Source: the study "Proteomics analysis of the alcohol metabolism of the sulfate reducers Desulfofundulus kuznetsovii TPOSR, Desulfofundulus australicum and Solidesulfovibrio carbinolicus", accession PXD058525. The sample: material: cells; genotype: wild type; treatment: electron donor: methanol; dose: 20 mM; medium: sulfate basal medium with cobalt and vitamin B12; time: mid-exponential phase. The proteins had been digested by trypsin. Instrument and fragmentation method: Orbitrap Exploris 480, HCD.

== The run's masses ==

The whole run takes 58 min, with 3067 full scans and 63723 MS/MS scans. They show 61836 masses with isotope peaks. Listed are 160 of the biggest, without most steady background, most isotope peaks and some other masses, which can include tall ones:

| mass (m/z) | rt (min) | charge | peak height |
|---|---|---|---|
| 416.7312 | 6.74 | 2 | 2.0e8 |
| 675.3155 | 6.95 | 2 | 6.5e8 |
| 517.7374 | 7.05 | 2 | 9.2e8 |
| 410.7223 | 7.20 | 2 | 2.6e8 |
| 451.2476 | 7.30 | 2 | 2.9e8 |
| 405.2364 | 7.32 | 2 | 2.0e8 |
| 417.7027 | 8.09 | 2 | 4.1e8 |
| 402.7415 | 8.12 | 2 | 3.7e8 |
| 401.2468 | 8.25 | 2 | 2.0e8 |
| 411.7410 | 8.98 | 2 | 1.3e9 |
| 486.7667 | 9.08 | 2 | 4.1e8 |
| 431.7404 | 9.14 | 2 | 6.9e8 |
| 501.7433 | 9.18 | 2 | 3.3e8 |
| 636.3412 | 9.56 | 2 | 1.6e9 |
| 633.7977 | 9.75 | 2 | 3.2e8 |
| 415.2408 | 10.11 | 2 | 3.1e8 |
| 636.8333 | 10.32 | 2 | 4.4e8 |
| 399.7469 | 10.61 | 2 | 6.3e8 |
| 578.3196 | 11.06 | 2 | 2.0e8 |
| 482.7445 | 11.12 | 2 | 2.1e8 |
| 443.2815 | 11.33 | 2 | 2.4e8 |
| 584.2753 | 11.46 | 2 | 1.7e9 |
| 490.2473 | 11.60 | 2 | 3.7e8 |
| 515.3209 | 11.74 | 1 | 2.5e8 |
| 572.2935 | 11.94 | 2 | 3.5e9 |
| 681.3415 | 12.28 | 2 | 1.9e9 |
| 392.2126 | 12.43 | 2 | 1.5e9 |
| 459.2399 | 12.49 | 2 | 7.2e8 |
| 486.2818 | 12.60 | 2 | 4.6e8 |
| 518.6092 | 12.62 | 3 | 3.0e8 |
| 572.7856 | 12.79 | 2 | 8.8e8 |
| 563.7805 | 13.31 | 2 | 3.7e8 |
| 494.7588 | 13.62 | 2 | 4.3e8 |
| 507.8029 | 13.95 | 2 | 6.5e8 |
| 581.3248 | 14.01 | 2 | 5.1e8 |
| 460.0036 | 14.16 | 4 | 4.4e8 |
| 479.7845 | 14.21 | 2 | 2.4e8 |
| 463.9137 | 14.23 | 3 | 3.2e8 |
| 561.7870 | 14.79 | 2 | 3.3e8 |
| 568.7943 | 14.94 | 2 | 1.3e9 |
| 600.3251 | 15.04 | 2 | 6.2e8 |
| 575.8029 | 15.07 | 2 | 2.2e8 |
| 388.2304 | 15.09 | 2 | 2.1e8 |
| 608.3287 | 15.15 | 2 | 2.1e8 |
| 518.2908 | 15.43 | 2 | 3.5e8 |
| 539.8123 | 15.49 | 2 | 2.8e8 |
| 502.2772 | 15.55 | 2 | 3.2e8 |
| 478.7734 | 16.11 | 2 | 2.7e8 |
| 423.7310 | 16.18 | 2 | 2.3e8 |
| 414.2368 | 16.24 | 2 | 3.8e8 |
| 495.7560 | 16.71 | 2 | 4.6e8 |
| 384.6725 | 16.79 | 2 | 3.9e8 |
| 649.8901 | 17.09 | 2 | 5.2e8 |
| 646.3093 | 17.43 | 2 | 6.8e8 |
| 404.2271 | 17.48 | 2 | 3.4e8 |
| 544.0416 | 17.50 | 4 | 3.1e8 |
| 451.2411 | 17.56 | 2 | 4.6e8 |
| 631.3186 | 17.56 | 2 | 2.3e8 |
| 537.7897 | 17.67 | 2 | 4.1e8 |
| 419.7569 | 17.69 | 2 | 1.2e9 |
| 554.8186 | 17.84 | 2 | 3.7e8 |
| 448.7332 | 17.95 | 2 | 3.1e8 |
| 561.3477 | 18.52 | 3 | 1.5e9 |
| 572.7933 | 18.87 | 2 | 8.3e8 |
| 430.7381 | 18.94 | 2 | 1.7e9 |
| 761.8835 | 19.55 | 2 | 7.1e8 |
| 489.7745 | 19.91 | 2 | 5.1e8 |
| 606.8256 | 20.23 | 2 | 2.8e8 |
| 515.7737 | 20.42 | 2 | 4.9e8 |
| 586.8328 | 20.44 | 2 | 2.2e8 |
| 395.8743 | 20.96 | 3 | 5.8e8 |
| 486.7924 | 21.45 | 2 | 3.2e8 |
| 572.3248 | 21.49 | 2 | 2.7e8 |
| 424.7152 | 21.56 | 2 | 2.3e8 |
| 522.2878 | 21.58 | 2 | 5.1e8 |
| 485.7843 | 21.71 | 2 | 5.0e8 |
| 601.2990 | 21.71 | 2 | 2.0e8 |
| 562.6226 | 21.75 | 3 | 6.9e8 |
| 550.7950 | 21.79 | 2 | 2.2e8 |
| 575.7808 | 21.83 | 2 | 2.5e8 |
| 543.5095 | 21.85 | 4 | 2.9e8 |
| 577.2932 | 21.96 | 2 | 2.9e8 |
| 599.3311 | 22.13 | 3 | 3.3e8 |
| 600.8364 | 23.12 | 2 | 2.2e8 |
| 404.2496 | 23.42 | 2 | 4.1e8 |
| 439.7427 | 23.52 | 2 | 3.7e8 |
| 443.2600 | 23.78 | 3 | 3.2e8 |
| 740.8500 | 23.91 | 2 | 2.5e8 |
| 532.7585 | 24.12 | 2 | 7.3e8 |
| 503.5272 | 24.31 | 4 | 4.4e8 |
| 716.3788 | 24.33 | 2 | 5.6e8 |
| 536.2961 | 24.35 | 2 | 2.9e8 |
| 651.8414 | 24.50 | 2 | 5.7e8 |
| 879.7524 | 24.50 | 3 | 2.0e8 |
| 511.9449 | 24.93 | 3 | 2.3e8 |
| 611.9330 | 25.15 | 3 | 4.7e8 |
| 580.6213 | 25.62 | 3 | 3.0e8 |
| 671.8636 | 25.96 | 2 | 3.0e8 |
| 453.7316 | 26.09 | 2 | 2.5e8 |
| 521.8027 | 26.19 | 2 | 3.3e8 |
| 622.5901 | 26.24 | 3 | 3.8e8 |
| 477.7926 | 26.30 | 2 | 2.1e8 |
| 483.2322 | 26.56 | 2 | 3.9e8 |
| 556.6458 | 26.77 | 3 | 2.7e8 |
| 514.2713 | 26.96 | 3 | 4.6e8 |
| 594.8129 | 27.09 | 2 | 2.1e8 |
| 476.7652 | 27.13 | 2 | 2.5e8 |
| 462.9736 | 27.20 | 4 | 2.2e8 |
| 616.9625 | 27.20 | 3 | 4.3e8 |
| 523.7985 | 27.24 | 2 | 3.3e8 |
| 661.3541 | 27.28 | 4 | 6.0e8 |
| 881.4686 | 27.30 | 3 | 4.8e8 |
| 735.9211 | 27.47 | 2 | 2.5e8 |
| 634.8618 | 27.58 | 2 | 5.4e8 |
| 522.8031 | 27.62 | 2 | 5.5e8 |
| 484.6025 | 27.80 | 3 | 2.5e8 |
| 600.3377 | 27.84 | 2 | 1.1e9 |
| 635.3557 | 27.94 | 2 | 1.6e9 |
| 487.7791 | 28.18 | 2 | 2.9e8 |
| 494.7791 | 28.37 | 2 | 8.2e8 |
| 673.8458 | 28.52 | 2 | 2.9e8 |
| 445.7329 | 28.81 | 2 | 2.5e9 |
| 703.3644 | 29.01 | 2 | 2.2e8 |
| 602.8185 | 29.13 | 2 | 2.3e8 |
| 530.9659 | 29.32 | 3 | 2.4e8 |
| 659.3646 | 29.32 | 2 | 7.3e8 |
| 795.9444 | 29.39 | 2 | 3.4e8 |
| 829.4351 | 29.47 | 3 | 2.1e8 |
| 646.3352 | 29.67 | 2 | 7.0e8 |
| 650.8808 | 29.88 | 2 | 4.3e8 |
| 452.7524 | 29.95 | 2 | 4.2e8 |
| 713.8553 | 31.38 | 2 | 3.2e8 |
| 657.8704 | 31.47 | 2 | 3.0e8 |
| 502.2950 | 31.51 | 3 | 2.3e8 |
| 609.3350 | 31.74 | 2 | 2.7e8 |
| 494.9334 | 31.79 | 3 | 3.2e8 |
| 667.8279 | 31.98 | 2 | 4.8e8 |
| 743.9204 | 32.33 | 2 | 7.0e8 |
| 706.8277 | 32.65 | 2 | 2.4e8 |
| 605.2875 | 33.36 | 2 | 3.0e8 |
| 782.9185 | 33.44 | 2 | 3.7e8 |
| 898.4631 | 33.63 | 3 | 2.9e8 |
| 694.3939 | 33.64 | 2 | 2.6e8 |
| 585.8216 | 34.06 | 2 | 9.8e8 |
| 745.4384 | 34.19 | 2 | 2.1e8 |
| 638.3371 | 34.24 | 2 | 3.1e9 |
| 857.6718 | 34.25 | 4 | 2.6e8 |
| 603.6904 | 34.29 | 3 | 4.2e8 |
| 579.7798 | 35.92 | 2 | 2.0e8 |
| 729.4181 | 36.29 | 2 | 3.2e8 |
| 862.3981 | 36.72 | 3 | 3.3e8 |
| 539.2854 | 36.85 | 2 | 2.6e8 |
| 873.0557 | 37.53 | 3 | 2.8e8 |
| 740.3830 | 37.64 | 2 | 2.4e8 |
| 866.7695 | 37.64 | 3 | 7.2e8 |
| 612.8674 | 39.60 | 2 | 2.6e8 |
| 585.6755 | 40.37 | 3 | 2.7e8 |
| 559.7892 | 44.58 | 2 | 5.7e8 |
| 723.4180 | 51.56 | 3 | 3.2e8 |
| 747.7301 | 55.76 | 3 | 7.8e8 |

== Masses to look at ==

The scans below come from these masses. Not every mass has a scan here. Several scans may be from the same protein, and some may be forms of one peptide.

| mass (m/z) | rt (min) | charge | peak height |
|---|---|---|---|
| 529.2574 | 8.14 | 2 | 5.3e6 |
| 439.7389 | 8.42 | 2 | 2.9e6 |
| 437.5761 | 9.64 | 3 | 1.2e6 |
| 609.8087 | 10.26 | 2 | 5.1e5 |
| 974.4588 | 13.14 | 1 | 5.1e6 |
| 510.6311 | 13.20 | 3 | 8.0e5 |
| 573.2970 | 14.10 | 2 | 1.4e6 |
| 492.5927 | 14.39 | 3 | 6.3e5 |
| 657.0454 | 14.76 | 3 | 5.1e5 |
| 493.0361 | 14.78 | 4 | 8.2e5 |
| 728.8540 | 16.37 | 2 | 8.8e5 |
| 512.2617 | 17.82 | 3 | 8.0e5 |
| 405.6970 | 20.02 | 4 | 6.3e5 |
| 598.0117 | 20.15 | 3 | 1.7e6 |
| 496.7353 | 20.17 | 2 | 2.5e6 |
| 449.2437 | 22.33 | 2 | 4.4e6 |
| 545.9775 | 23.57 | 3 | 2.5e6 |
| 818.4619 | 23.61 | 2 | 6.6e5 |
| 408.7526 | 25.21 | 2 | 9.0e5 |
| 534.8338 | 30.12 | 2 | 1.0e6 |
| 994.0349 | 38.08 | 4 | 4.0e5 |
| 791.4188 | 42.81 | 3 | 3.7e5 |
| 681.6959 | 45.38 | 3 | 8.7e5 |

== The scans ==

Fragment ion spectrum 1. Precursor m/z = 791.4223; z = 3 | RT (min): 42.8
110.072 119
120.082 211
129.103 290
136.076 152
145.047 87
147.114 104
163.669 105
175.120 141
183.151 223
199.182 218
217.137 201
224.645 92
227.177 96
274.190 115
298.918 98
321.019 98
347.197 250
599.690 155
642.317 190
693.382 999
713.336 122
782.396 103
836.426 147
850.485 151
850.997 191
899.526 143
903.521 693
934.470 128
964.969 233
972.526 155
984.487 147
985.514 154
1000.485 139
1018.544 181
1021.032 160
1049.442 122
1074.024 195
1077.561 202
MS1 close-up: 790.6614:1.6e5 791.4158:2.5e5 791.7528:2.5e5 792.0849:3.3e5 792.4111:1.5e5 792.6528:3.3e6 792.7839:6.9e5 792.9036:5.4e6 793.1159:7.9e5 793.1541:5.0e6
Matched peaks:
175.120,y1 +R
693.382,y6
347.197,y6++
903.521,y8 +PI
1018.544,y9 +D
642.317,b6
713.336,b7 +A
984.487,b10 +ATV
217.137,a2
110.072,immonium H
Suggested sequence: MLGPGWAATVIDAADPIPANVHR
How sure: fairly confident

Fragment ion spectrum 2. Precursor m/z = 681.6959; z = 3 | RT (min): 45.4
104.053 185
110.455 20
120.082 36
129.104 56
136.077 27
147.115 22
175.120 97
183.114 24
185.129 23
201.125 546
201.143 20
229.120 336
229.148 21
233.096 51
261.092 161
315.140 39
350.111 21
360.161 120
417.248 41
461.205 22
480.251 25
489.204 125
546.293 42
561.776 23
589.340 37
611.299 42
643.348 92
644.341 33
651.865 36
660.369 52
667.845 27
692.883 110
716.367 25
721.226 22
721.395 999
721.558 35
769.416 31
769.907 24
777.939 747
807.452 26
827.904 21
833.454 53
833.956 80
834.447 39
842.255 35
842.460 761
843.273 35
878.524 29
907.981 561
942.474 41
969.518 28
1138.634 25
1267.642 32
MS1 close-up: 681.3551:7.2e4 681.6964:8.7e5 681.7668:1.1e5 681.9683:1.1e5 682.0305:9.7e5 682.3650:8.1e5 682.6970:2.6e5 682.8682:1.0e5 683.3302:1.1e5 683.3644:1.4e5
Matched peaks:
175.120,y1 +R
417.248,y3 +LE
546.293,y4 +E
480.251,y7++ +RQE
643.348,y10++ +NLV
692.883,y11++ +V
721.395,y12++ +G
777.939,y13++ +I
842.460,y14++ +E
907.981,y15++ +M
229.120,b2 +DL
360.161,b3 +M
489.204,b4 +E
942.474,y7-NH3
833.454,y14-H2O++
201.125,a2
233.096,internal ME-CO
261.092,internal ME
104.053,immonium M
833.956,y14-H2O++ isotope
Suggested sequence: DLMEIGVNLVRQEELER
How sure: confident

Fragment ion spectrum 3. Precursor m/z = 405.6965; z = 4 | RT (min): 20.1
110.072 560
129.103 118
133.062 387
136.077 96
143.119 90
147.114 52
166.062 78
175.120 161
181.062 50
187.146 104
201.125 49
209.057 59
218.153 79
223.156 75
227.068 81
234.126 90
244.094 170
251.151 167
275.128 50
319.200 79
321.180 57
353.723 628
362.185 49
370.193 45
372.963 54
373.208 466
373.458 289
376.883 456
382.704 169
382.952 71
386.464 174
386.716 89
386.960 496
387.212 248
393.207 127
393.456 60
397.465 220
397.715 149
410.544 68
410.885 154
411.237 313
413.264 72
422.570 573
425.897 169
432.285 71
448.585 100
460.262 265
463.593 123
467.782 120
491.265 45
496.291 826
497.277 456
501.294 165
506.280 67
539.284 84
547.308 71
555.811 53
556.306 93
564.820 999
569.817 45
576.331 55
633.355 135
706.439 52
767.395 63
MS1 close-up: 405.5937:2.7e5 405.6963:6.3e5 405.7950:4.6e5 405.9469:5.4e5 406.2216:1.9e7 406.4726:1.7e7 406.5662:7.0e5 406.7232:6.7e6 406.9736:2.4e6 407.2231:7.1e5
Matched peaks: none
Suggested sequence: unknown

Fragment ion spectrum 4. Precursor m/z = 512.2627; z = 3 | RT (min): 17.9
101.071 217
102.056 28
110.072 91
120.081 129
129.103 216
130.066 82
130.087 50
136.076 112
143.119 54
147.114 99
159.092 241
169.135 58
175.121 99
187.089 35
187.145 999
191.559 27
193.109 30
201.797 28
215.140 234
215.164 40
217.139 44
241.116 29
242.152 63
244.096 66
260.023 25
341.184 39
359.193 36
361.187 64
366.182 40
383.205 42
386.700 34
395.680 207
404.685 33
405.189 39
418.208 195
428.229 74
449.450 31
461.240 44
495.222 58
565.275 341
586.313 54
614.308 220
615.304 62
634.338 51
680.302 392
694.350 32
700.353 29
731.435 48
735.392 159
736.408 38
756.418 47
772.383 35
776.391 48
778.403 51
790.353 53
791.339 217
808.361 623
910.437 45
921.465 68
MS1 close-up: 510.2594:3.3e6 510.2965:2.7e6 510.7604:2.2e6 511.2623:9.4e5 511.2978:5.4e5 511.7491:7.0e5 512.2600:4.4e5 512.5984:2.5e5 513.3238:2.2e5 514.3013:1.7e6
Matched peaks:
147.114,y1 +K
634.338,y5
735.392,y6 +T
921.465,y7 +W
461.240,y7++
428.229,b4
614.308,b5 +W
129.103,y1-H2O
130.087,y1-NH3
130.066,y2-NH3++
359.193,y3-H2O
586.313,a5
102.056,immonium E
159.092,immonium W
Suggested sequence: RAEAWWTEKTEK
How sure: fairly confident
Probably co-isolated: TLQDFGGER [z=2] - y1 175.121, b2 215.140, y3 361.187, y4 418.208, y5 565.275, y6 680.302, y7 808.361

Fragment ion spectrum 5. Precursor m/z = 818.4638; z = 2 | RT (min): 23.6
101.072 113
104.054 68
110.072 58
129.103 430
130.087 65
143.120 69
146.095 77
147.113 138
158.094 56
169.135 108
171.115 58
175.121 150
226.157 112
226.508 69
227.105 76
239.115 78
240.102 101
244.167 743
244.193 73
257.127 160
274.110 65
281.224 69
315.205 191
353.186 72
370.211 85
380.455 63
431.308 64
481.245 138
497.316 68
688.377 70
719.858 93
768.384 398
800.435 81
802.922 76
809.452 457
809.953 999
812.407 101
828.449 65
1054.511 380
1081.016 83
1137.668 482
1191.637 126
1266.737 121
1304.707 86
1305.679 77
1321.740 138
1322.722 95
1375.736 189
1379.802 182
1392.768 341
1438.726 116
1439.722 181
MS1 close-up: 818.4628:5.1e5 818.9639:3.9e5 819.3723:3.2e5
Matched peaks:
147.113,y1 +K
244.167,y2 +P
315.205,y3 +A
1137.668,y10
1379.802,y12 +IE
257.127,b2 +QQ
370.211,b3 +I
1321.740,b11
1392.768,b12 +A
129.103,y1-H2O
130.087,y1-NH3
226.157,y2-H2O
239.115,b2-H2O
240.102,b2-NH3
353.186,b3-NH3
481.245,b4-H2O
1304.707,b11-NH3
1375.736,b12-NH3
688.377,b12-NH3++
101.072,a1
809.452,precursor-H2O++
809.953,precursor-NH3++
227.105,internal EP
Suggested sequence: QQIEPVLRDEIAPK
How sure: confident

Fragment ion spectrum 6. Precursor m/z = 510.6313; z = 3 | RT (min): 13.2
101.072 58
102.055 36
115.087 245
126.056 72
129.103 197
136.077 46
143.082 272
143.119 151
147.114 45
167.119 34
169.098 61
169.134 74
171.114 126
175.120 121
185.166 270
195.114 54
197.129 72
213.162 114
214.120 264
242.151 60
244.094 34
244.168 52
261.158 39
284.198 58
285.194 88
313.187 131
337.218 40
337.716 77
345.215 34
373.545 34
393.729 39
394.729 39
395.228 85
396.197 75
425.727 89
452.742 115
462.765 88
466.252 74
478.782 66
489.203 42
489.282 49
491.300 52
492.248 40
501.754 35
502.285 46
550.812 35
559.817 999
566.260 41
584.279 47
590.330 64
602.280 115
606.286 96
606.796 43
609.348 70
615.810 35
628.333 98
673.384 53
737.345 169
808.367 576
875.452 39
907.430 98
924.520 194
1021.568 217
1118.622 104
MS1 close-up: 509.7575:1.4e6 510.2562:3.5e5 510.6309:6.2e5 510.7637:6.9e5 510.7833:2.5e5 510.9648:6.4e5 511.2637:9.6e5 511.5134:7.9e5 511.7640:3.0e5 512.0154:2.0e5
Matched peaks:
147.114,y1 +K
244.168,y2 +P
345.215,y3 +T
628.333,y6 +PAD
924.520,y9 +PAK
462.765,y9++
1021.568,y10 +P
1118.622,y11 +P
559.817,y11++
609.348,y12++ +V
143.082,b2 +AA
214.120,b3 +A
313.187,b4 +V
129.103,y1-H2O
502.285,y10-H2O++
550.812,y11-H2O++
491.300,b6-H2O
115.087,a2
285.194,a4
143.119,internal AV-CO
167.119,internal PP-CO
169.098,internal PA
169.134,internal VP-CO
171.114,internal AV
195.114,internal PP
197.129,internal VP
242.151,internal AAV
Suggested sequence: AAAVVPPPAKPADTPK
How sure: confident
Probably co-isolated: IVAMNSETR [z=2] - y1 175.120, b2 213.162, b3 284.198, y5 606.286, y7 808.367, y8 907.430

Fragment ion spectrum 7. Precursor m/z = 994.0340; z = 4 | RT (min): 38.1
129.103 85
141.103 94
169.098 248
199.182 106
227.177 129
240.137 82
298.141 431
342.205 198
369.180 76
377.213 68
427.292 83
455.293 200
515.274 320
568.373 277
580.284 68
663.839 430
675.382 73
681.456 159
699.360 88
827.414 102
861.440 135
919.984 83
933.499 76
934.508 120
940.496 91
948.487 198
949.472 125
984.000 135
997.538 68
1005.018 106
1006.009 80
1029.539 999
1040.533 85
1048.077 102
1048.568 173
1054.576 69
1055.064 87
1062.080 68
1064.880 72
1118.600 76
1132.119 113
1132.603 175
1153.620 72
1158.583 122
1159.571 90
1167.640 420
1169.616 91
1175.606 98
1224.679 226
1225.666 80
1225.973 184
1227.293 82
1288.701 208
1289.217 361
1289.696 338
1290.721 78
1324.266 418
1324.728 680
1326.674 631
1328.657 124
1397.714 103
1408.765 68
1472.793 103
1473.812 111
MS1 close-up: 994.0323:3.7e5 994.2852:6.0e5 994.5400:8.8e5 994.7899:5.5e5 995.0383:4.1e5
Matched peaks:
377.213,y3 +TTR
675.382,y6 +QGL
861.440,y8 +GE
1029.539,y10 +PA
515.274,y10++
1158.583,y11 +E
1326.674,y13 +PA
663.839,y13++
1397.714,y14 +A
699.360,y14++
227.177,b2 +LL
342.205,b3 +D
455.293,b4 +L
568.373,b5 +L
681.456,b6 +L
1048.077,b19++
1132.119,b21++ +PA
1167.640,b22++ +A
1288.701,b24++ +IE
1472.793,b28++
199.182,a2
427.292,a4
141.103,internal PA-CO
169.098,internal PA
240.137,internal PAA
298.141,internal EAP
369.180,internal EAPA
Suggested sequence: LLDLLLPESQRPSHGPIPMPAAIEAPAEPAGEQGLTTR
How sure: fairly confident

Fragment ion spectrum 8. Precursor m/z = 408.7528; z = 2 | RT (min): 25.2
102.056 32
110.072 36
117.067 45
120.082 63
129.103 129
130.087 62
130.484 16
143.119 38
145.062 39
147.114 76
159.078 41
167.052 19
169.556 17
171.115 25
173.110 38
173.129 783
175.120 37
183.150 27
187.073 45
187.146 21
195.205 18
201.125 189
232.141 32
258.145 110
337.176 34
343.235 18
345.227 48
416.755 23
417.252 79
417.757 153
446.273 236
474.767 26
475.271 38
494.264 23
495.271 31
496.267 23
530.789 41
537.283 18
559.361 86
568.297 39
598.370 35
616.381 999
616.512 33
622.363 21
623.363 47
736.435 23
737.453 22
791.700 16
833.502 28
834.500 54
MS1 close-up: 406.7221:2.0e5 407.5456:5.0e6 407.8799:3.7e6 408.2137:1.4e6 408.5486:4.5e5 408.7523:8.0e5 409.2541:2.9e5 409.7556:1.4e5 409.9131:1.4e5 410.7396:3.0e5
Matched peaks:
175.120,y1 +R
232.141,y2 +G
345.227,y3 +L
446.273,y4 +T
559.361,y5 +L
616.381,y6 +G
201.125,b2 +SL
258.145,b3 +G
598.370,y6-H2O
173.129,a2
143.119,internal LG-CO
171.115,internal LG
Suggested sequence: SLGLTLGR
How sure: confident

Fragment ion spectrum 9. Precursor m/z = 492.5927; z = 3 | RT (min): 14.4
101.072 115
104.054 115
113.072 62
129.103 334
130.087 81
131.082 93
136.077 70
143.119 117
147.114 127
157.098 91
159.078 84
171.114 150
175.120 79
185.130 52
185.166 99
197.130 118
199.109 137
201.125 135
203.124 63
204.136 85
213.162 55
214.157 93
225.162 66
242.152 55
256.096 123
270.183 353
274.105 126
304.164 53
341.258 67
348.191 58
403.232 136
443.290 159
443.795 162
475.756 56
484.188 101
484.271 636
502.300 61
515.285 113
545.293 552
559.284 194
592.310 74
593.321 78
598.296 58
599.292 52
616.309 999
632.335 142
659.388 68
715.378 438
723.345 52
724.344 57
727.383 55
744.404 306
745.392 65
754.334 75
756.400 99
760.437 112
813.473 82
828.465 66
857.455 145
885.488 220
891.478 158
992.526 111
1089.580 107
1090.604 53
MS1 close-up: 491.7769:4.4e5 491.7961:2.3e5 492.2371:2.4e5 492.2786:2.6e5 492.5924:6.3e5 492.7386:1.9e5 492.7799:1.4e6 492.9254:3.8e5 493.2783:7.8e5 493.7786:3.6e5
Matched peaks: none
Suggested sequence: unknown
Part of the spectrum fits: VGLVGPNGSGK [z=2] - y1 147.114, b2 157.098, y2 204.136, b3 270.183, y4 348.191, y6 559.284, y7 616.309, y8 715.378

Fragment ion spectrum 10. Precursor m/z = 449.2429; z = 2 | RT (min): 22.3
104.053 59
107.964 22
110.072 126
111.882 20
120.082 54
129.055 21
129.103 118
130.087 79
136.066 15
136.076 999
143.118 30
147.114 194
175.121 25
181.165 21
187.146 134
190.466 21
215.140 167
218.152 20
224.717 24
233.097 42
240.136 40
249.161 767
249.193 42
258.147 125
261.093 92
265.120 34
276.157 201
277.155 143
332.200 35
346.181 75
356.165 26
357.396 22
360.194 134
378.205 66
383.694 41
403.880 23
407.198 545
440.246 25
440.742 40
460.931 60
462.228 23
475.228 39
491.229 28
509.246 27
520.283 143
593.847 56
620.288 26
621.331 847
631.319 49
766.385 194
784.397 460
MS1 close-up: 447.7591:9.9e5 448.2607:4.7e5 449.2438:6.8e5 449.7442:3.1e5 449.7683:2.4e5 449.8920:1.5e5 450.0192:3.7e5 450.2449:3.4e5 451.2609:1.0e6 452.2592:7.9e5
Matched peaks:
147.114,y1 +K
276.157,y2 +E
407.198,y3 +M
520.283,y4 +I
621.331,y5 +T
784.397,y6 +Y
277.155,b2 +LY
378.205,b3 +T
129.103,y1-H2O
130.087,y1-NH3
258.147,y2-H2O
766.385,y6-H2O
383.694,y6-H2O++
360.194,b3-H2O
249.161,a2
187.146,internal TI-CO
215.140,internal TI
233.097,internal ME-CO
261.093,internal ME
265.120,internal YT
346.181,internal TIM
475.228,internal TIME
509.246,internal YTIM
104.053,immonium M
136.076,immonium Y
Suggested sequence: LYTIMEK
How sure: confident

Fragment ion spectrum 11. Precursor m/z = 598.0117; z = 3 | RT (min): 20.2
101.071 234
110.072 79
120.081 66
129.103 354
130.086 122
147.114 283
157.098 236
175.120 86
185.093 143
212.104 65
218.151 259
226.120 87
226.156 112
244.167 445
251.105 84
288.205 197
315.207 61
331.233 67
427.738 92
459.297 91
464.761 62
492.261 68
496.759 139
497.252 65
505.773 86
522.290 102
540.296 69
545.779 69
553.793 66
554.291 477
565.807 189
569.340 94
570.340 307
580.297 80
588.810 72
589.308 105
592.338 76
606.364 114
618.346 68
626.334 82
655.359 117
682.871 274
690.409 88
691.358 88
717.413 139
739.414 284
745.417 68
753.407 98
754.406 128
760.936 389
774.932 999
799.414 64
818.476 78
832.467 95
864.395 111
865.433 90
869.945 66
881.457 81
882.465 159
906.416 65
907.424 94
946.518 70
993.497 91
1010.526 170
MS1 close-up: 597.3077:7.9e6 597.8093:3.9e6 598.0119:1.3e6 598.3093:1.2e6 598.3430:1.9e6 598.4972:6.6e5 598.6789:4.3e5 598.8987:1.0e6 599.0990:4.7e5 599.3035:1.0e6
Compared with scan 5, the neutral mass is about 156.10 Da heavier. Recurring here: scan 5's y1, y2 and y3.
Matched peaks:
147.114,y1 +K
244.167,y2 +P
315.207,y3 +A
569.340,y10++
690.409,y12++ +IE
655.359,b5
618.346,b10++
682.871,b11++ +E
739.414,b12++ +I
774.932,b13++ +A
129.103,y1-H2O
130.086,y1-NH3
226.156,y2-H2O
745.417,y13-H2O++
592.338,precursor-NH3+++
101.071,immonium Q
Suggested sequence: RQQIEPVLRDEIAPK
How sure: confident
Probably co-isolated: SPQQM[Oxidation]FGALAK [z=2] - b2 185.093, y2 218.151, y3 331.233, y5 459.297, y6 606.364, y8 881.457

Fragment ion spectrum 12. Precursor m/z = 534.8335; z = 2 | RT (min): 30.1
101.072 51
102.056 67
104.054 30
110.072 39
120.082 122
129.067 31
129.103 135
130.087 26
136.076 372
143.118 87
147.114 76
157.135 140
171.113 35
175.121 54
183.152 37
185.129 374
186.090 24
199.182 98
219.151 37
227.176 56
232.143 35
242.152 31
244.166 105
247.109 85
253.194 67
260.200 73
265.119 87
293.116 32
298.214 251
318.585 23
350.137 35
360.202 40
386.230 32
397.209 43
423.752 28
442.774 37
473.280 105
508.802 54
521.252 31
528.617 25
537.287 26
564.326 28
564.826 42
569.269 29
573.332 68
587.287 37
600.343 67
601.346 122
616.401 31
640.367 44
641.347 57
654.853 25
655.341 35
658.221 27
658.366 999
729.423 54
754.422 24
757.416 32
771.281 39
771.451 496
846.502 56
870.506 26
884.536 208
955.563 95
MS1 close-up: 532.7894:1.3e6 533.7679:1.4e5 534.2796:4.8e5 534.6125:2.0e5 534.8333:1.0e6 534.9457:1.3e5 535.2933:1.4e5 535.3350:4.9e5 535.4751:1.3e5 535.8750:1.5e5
Matched peaks:
175.121,y1 +R
232.143,y2 +G
360.202,y3 +Q
473.280,y4 +L
601.346,y5 +Q
658.366,y6 +G
771.451,y7 +L
386.230,y7++
884.536,y8 +L
442.774,y8++
955.563,y9 +A
185.129,b2 +LA
298.214,b3 +L
641.347,y6-NH3
754.422,y7-NH3
157.135,a2
143.118,internal LG-CO
171.113,internal LG
186.090,internal GQ
199.182,internal LL-CO
227.176,internal LL
242.152,internal QL
101.072,immonium Q
Suggested sequence: LALLGQLQGR
How sure: confident

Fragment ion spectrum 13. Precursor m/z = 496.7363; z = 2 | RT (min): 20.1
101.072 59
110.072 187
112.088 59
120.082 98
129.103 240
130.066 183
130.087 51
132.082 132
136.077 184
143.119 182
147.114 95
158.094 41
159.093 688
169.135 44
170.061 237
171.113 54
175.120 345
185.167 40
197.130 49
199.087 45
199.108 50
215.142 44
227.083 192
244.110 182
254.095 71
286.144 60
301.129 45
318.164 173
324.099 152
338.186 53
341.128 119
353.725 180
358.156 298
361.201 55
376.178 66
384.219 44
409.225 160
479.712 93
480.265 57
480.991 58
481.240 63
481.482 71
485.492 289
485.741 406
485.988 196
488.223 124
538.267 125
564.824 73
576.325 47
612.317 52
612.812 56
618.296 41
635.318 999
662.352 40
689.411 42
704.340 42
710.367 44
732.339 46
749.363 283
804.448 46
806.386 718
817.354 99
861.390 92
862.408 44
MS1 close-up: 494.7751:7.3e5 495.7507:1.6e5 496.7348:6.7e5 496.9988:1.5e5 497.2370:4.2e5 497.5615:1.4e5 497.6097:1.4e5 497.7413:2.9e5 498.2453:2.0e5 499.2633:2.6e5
Matched peaks:
175.120,y1 +R
338.186,y2 +Y
409.225,y3 +A
538.267,y4 +E
635.318,y5 +P
318.164,y5++
749.363,y6 +N
806.386,y7 +G
244.110,b2 +WG
358.156,b3 +N
158.094,y1-NH3
618.296,y5-NH3
732.339,y6-NH3
341.128,b3-NH3
488.223,precursor-NH3++
112.088,immonium R-NH3
136.077,immonium Y
159.093,immonium W
Suggested sequence: WGNPEAYR
How sure: confident

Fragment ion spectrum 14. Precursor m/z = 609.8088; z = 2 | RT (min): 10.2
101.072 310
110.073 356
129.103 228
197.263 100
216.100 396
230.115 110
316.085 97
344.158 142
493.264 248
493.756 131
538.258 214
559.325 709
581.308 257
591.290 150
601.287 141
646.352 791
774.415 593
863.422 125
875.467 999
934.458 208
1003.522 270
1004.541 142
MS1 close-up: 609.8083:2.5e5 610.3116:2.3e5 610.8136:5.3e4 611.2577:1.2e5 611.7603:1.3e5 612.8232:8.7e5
Matched peaks:
559.325,y5
646.352,y6 +S
774.415,y7 +Q
875.467,y8 +T
1003.522,y9 +Q
216.100,b2 +TN
344.158,b3 +Q
493.264,y9-H2O++
493.756,y9-NH3++
601.287,precursor-NH3++
230.115,internal QT
101.072,immonium Q
Suggested sequence: TNQTQSPSISR
How sure: confident

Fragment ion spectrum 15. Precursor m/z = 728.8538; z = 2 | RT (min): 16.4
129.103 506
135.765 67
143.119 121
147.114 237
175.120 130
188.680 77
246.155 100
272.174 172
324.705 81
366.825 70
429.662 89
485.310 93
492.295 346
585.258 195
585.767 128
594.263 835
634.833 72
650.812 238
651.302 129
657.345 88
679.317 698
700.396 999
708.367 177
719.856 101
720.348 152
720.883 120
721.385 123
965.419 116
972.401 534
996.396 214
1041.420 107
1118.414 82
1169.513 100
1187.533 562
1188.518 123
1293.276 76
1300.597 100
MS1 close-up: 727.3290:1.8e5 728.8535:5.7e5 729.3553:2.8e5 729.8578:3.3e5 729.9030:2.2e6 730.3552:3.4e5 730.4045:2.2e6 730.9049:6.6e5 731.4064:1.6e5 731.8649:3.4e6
Matched peaks: none
Suggested sequence: no reliable match

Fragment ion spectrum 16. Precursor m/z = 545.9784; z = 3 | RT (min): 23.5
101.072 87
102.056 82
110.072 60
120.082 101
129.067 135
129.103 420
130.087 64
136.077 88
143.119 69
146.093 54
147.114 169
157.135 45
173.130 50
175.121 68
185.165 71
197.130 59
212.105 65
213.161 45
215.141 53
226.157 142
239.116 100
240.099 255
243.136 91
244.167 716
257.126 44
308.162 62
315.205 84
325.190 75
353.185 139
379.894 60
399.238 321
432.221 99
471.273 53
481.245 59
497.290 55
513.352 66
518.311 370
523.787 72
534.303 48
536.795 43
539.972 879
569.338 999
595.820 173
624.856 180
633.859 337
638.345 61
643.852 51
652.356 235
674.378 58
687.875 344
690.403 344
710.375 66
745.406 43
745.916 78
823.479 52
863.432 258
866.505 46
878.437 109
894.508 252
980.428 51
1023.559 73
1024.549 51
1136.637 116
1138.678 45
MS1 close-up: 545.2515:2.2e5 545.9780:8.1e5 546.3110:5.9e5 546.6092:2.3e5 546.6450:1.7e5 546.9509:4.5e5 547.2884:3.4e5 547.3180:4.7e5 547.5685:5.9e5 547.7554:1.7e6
Same neutral mass as scan 5, at another charge and at about the same time. The peaks in common include scan 5's b2, y1, y2 and y3.
Matched peaks:
147.114,y1 +K
244.167,y2 +P
315.205,y3 +A
471.273,y8++
569.338,y10++ +PV
633.859,y11++ +E
690.403,y12++ +I
257.126,b2 +QQ
745.406,b13++
129.103,y1-H2O
130.087,y1-NH3
226.157,y2-H2O
624.856,y11-H2O++
745.916,y13-NH3++
239.116,b2-H2O
240.099,b2-NH3
353.185,b3-NH3
481.245,b4-H2O
595.820,b10-H2O++
652.356,b11-H2O++
687.875,b12-H2O++
101.072,a1
539.972,precursor-H2O+++
185.165,internal VL-CO
197.130,internal PV
213.161,internal VL
215.141,internal IE-CO
243.136,internal IE
102.056,immonium E
Suggested sequence: QQIEPVLRDEIAPK
How sure: confident

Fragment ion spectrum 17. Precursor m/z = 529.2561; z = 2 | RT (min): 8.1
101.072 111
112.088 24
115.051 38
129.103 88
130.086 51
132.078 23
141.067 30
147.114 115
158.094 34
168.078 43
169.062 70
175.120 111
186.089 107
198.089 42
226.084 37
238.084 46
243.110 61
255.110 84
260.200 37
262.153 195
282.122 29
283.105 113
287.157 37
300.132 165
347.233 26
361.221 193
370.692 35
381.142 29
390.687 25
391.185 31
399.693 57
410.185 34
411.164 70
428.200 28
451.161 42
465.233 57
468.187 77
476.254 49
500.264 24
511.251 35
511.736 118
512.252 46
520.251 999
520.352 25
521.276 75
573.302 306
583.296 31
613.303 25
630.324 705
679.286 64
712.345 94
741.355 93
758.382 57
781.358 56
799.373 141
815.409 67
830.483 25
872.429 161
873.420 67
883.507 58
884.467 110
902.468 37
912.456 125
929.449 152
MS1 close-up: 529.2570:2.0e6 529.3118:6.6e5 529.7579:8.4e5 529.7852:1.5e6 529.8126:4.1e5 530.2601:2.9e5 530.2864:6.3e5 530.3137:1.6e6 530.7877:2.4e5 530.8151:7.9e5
Matched peaks:
175.120,y1 +R
262.153,y2 +S
361.221,y3 +V
476.254,y4 +D
573.302,y5 +P
287.157,y5++
630.324,y6 +G
758.382,y7 +Q
815.409,y8 +G
872.429,y9 +G
929.449,y10 +G
465.233,y10++
186.089,b2 +QG
243.110,b3 +G
300.132,b4 +G
613.303,y6-NH3
741.355,y7-NH3
370.692,y7-H2O++
399.693,y8-NH3++
428.200,y9-NH3++
168.078,b2-H2O
169.062,b2-NH3
226.084,b3-NH3
282.122,b4-H2O
283.105,b4-NH3
410.185,b5-H2O
411.164,b5-NH3
468.187,b6-NH3
679.286,b8-H2O
101.072,a1
158.094,a2
520.251,precursor-H2O++
115.051,internal GG
112.088,immonium R-NH3
Suggested sequence: QGGGQGPDVSR
How sure: confident

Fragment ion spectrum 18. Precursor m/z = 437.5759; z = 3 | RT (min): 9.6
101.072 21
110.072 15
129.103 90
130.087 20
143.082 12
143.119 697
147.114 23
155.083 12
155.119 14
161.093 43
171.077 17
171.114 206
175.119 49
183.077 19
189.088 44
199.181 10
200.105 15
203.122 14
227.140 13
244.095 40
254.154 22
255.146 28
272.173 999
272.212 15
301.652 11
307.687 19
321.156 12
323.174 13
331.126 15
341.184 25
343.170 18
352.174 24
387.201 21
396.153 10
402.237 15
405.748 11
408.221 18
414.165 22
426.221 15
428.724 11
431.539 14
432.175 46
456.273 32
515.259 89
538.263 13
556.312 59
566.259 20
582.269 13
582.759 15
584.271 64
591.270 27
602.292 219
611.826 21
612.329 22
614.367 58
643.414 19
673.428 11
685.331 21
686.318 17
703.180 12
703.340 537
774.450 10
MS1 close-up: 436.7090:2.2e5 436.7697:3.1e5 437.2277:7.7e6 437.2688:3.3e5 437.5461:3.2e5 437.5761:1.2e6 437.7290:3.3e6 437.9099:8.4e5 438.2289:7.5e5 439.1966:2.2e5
Matched peaks:
147.114,y1 +K
673.428,y6
405.748,y7++ +H
456.273,y8++ +T
556.312,y10++ +AE
200.105,b2 +AQ
129.103,y1-H2O
130.087,y1-NH3
611.826,y11-NH3++
183.077,b2-NH3
101.072,immonium Q
110.072,immonium H
612.329,y11-NH3++ isotope
Suggested sequence: AQAETHVKDLAK
How sure: fairly confident

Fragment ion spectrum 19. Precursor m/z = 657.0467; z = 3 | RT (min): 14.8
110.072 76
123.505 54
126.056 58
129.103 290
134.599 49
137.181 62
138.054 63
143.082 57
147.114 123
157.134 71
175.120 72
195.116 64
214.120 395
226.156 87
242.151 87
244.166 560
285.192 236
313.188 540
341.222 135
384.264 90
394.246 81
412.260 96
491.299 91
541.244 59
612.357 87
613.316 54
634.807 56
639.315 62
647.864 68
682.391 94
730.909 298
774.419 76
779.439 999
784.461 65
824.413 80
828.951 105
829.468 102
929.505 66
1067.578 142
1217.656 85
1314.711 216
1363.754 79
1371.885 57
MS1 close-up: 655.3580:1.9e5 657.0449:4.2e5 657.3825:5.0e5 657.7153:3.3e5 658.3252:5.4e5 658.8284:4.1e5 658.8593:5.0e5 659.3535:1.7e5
Relative to scan 6, the neutral mass is about 439.25 Da heavier. The peaks in common include that scan's b2, b3, b4, y1 and y2. Moved by the same mass, divided by the ion's charge: that scan's y3 to 784.461 (y7 here), y6 to 1067.578 (y10 here), y9 to 1363.754 (y13 here), y9++ to 682.391 (y13++ here), y11++ to 779.439 (y15++ here).
Matched peaks:
147.114,y1 +K
244.166,y2 +P
784.461,y7
1067.578,y10 +PAD
1363.754,y13 +PAK
682.391,y13++
730.909,y14++ +P
779.439,y15++ +P
143.082,b2 +AA
214.120,b3 +A
313.188,b4 +V
412.260,b5 +V
129.103,y1-H2O
226.156,y2-H2O
394.246,b5-H2O
491.299,b6-H2O
285.192,a4
384.264,a5
242.151,internal AAV
341.222,internal AAVV
Suggested sequence: AAAVVPPPAKPADTPKVDPK
How sure: confident

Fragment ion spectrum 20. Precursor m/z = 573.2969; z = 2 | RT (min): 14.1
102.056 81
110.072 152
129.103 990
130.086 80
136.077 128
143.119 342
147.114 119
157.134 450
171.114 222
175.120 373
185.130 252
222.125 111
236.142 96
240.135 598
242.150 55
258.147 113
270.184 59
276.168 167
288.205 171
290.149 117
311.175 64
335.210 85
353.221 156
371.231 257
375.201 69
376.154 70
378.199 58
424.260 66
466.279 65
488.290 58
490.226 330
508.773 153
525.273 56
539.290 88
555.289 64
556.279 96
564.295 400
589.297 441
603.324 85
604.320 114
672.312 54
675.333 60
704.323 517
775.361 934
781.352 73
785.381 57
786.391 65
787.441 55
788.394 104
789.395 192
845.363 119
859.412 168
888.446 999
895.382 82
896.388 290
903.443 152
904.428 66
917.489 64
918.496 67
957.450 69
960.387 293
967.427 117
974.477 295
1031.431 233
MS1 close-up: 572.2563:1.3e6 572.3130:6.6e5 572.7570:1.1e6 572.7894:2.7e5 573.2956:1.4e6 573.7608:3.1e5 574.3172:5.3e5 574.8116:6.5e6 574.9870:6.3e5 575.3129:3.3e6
Matched peaks:
175.120,y1 +R
290.149,y2 +D
490.226,y4 +AE
589.297,y5 +V
704.323,y6 +D
775.361,y7 +A
888.446,y8 +L
508.773,y9++ +K
258.147,b2 +EK
371.231,b3 +L
240.135,b2-H2O
353.221,b3-H2O
424.260,b4-H2O
539.290,b5-H2O
102.056,a1
564.295,precursor-H2O++
143.119,internal VA-CO
157.134,internal LA-CO
171.114,internal VA
185.130,internal LA
Suggested sequence: EKLADVAEDR
How sure: confident

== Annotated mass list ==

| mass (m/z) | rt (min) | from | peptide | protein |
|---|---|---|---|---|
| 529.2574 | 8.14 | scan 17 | QGGGQGPDVSR | hslU |
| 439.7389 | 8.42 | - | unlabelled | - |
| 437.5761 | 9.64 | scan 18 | AQAETHVKDLAK | SPOR domain-containing protein (A0A4P6HKV6) |
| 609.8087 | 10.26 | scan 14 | TNQTQSPSISR | Uncharacterized protein (A0A4P6HS03) |
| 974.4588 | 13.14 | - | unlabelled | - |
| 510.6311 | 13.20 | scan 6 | AAAVVPPPAKPADTPK | SPOR domain-containing protein (A0A4P6HKV6) |
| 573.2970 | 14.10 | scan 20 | EKLADVAEDR | hslU |
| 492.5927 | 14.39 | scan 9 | unlabelled | - |
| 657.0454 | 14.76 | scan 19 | AAAVVPPPAKPADTPKVDPK | SPOR domain-containing protein (A0A4P6HKV6) |
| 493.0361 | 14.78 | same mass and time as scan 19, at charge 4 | AAAVVPPPAKPADTPKVDPK | SPOR domain-containing protein (A0A4P6HKV6) |
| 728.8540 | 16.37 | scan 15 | unlabelled | - |
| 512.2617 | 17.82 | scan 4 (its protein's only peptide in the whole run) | RAEAWWTEKTEK | Prephenate dehydrogenase/arogenate dehydrogenase family protein (A0A4P6HNZ2) (rests on one peptide) |
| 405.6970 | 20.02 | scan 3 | unlabelled | - |
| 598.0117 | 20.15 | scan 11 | RQQIEPVLRDEIAPK | hslU |
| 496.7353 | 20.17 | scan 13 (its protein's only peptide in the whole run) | WGNPEAYR | Arylsulfotransferase (A0A4P6HLT0) (rests on one peptide) |
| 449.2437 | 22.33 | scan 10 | LYTIMEK | hslU |
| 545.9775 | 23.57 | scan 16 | QQIEPVLRDEIAPK | hslU |
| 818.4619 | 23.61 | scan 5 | QQIEPVLRDEIAPK | hslU |
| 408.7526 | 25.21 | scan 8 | SLGLTLGR | Uncharacterized protein (A0A4P6HS03) |
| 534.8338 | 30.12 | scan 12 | LALLGQLQGR | C-di-GMP phosphodiesterase (A0A4P6HIU4) |
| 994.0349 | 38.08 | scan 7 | LLDLLLPESQRPSHGPIPMPAAIEAPAEPAGEQGLTTR | hslU |
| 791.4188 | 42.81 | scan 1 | MLGPGWAATVIDAADPIPANVHR | C-di-GMP phosphodiesterase (A0A4P6HIU4) |
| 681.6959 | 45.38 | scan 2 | DLMEIGVNLVRQEELER | hslU |

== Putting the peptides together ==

- Scans 1 and 12: 2 peptides of C-di-GMP phosphodiesterase (C3Y92_03430, A0A4P6HIU4, Solidesulfovibrio carbinolicus). These scans cover residues 23-45 and 364-373 of its 572 residues.
- Scans 2, 5, 7, 10, 11, 16, 17 and 20: 7 peptides of ATP-dependent protease ATPase subunit HslU (hslU, A0A4P6HGV7, Solidesulfovibrio carbinolicus). These scans cover residues 38-52, 103-119, 132-169, 278-288, 409-415 and 441-450 of its 457 residues.
- Scans 6, 18 and 19: 3 peptides of SPOR domain-containing protein (C3Y92_11235, A0A4P6HKV6, Solidesulfovibrio carbinolicus). These scans cover residues 157-176 and 200-211 of its 262 residues.
- Scans 8 and 14: 2 peptides of Uncharacterized protein (C3Y92_20510, A0A4P6HS03, Solidesulfovibrio carbinolicus). These scans cover residues 132-139 and 241-251 of its 466 residues.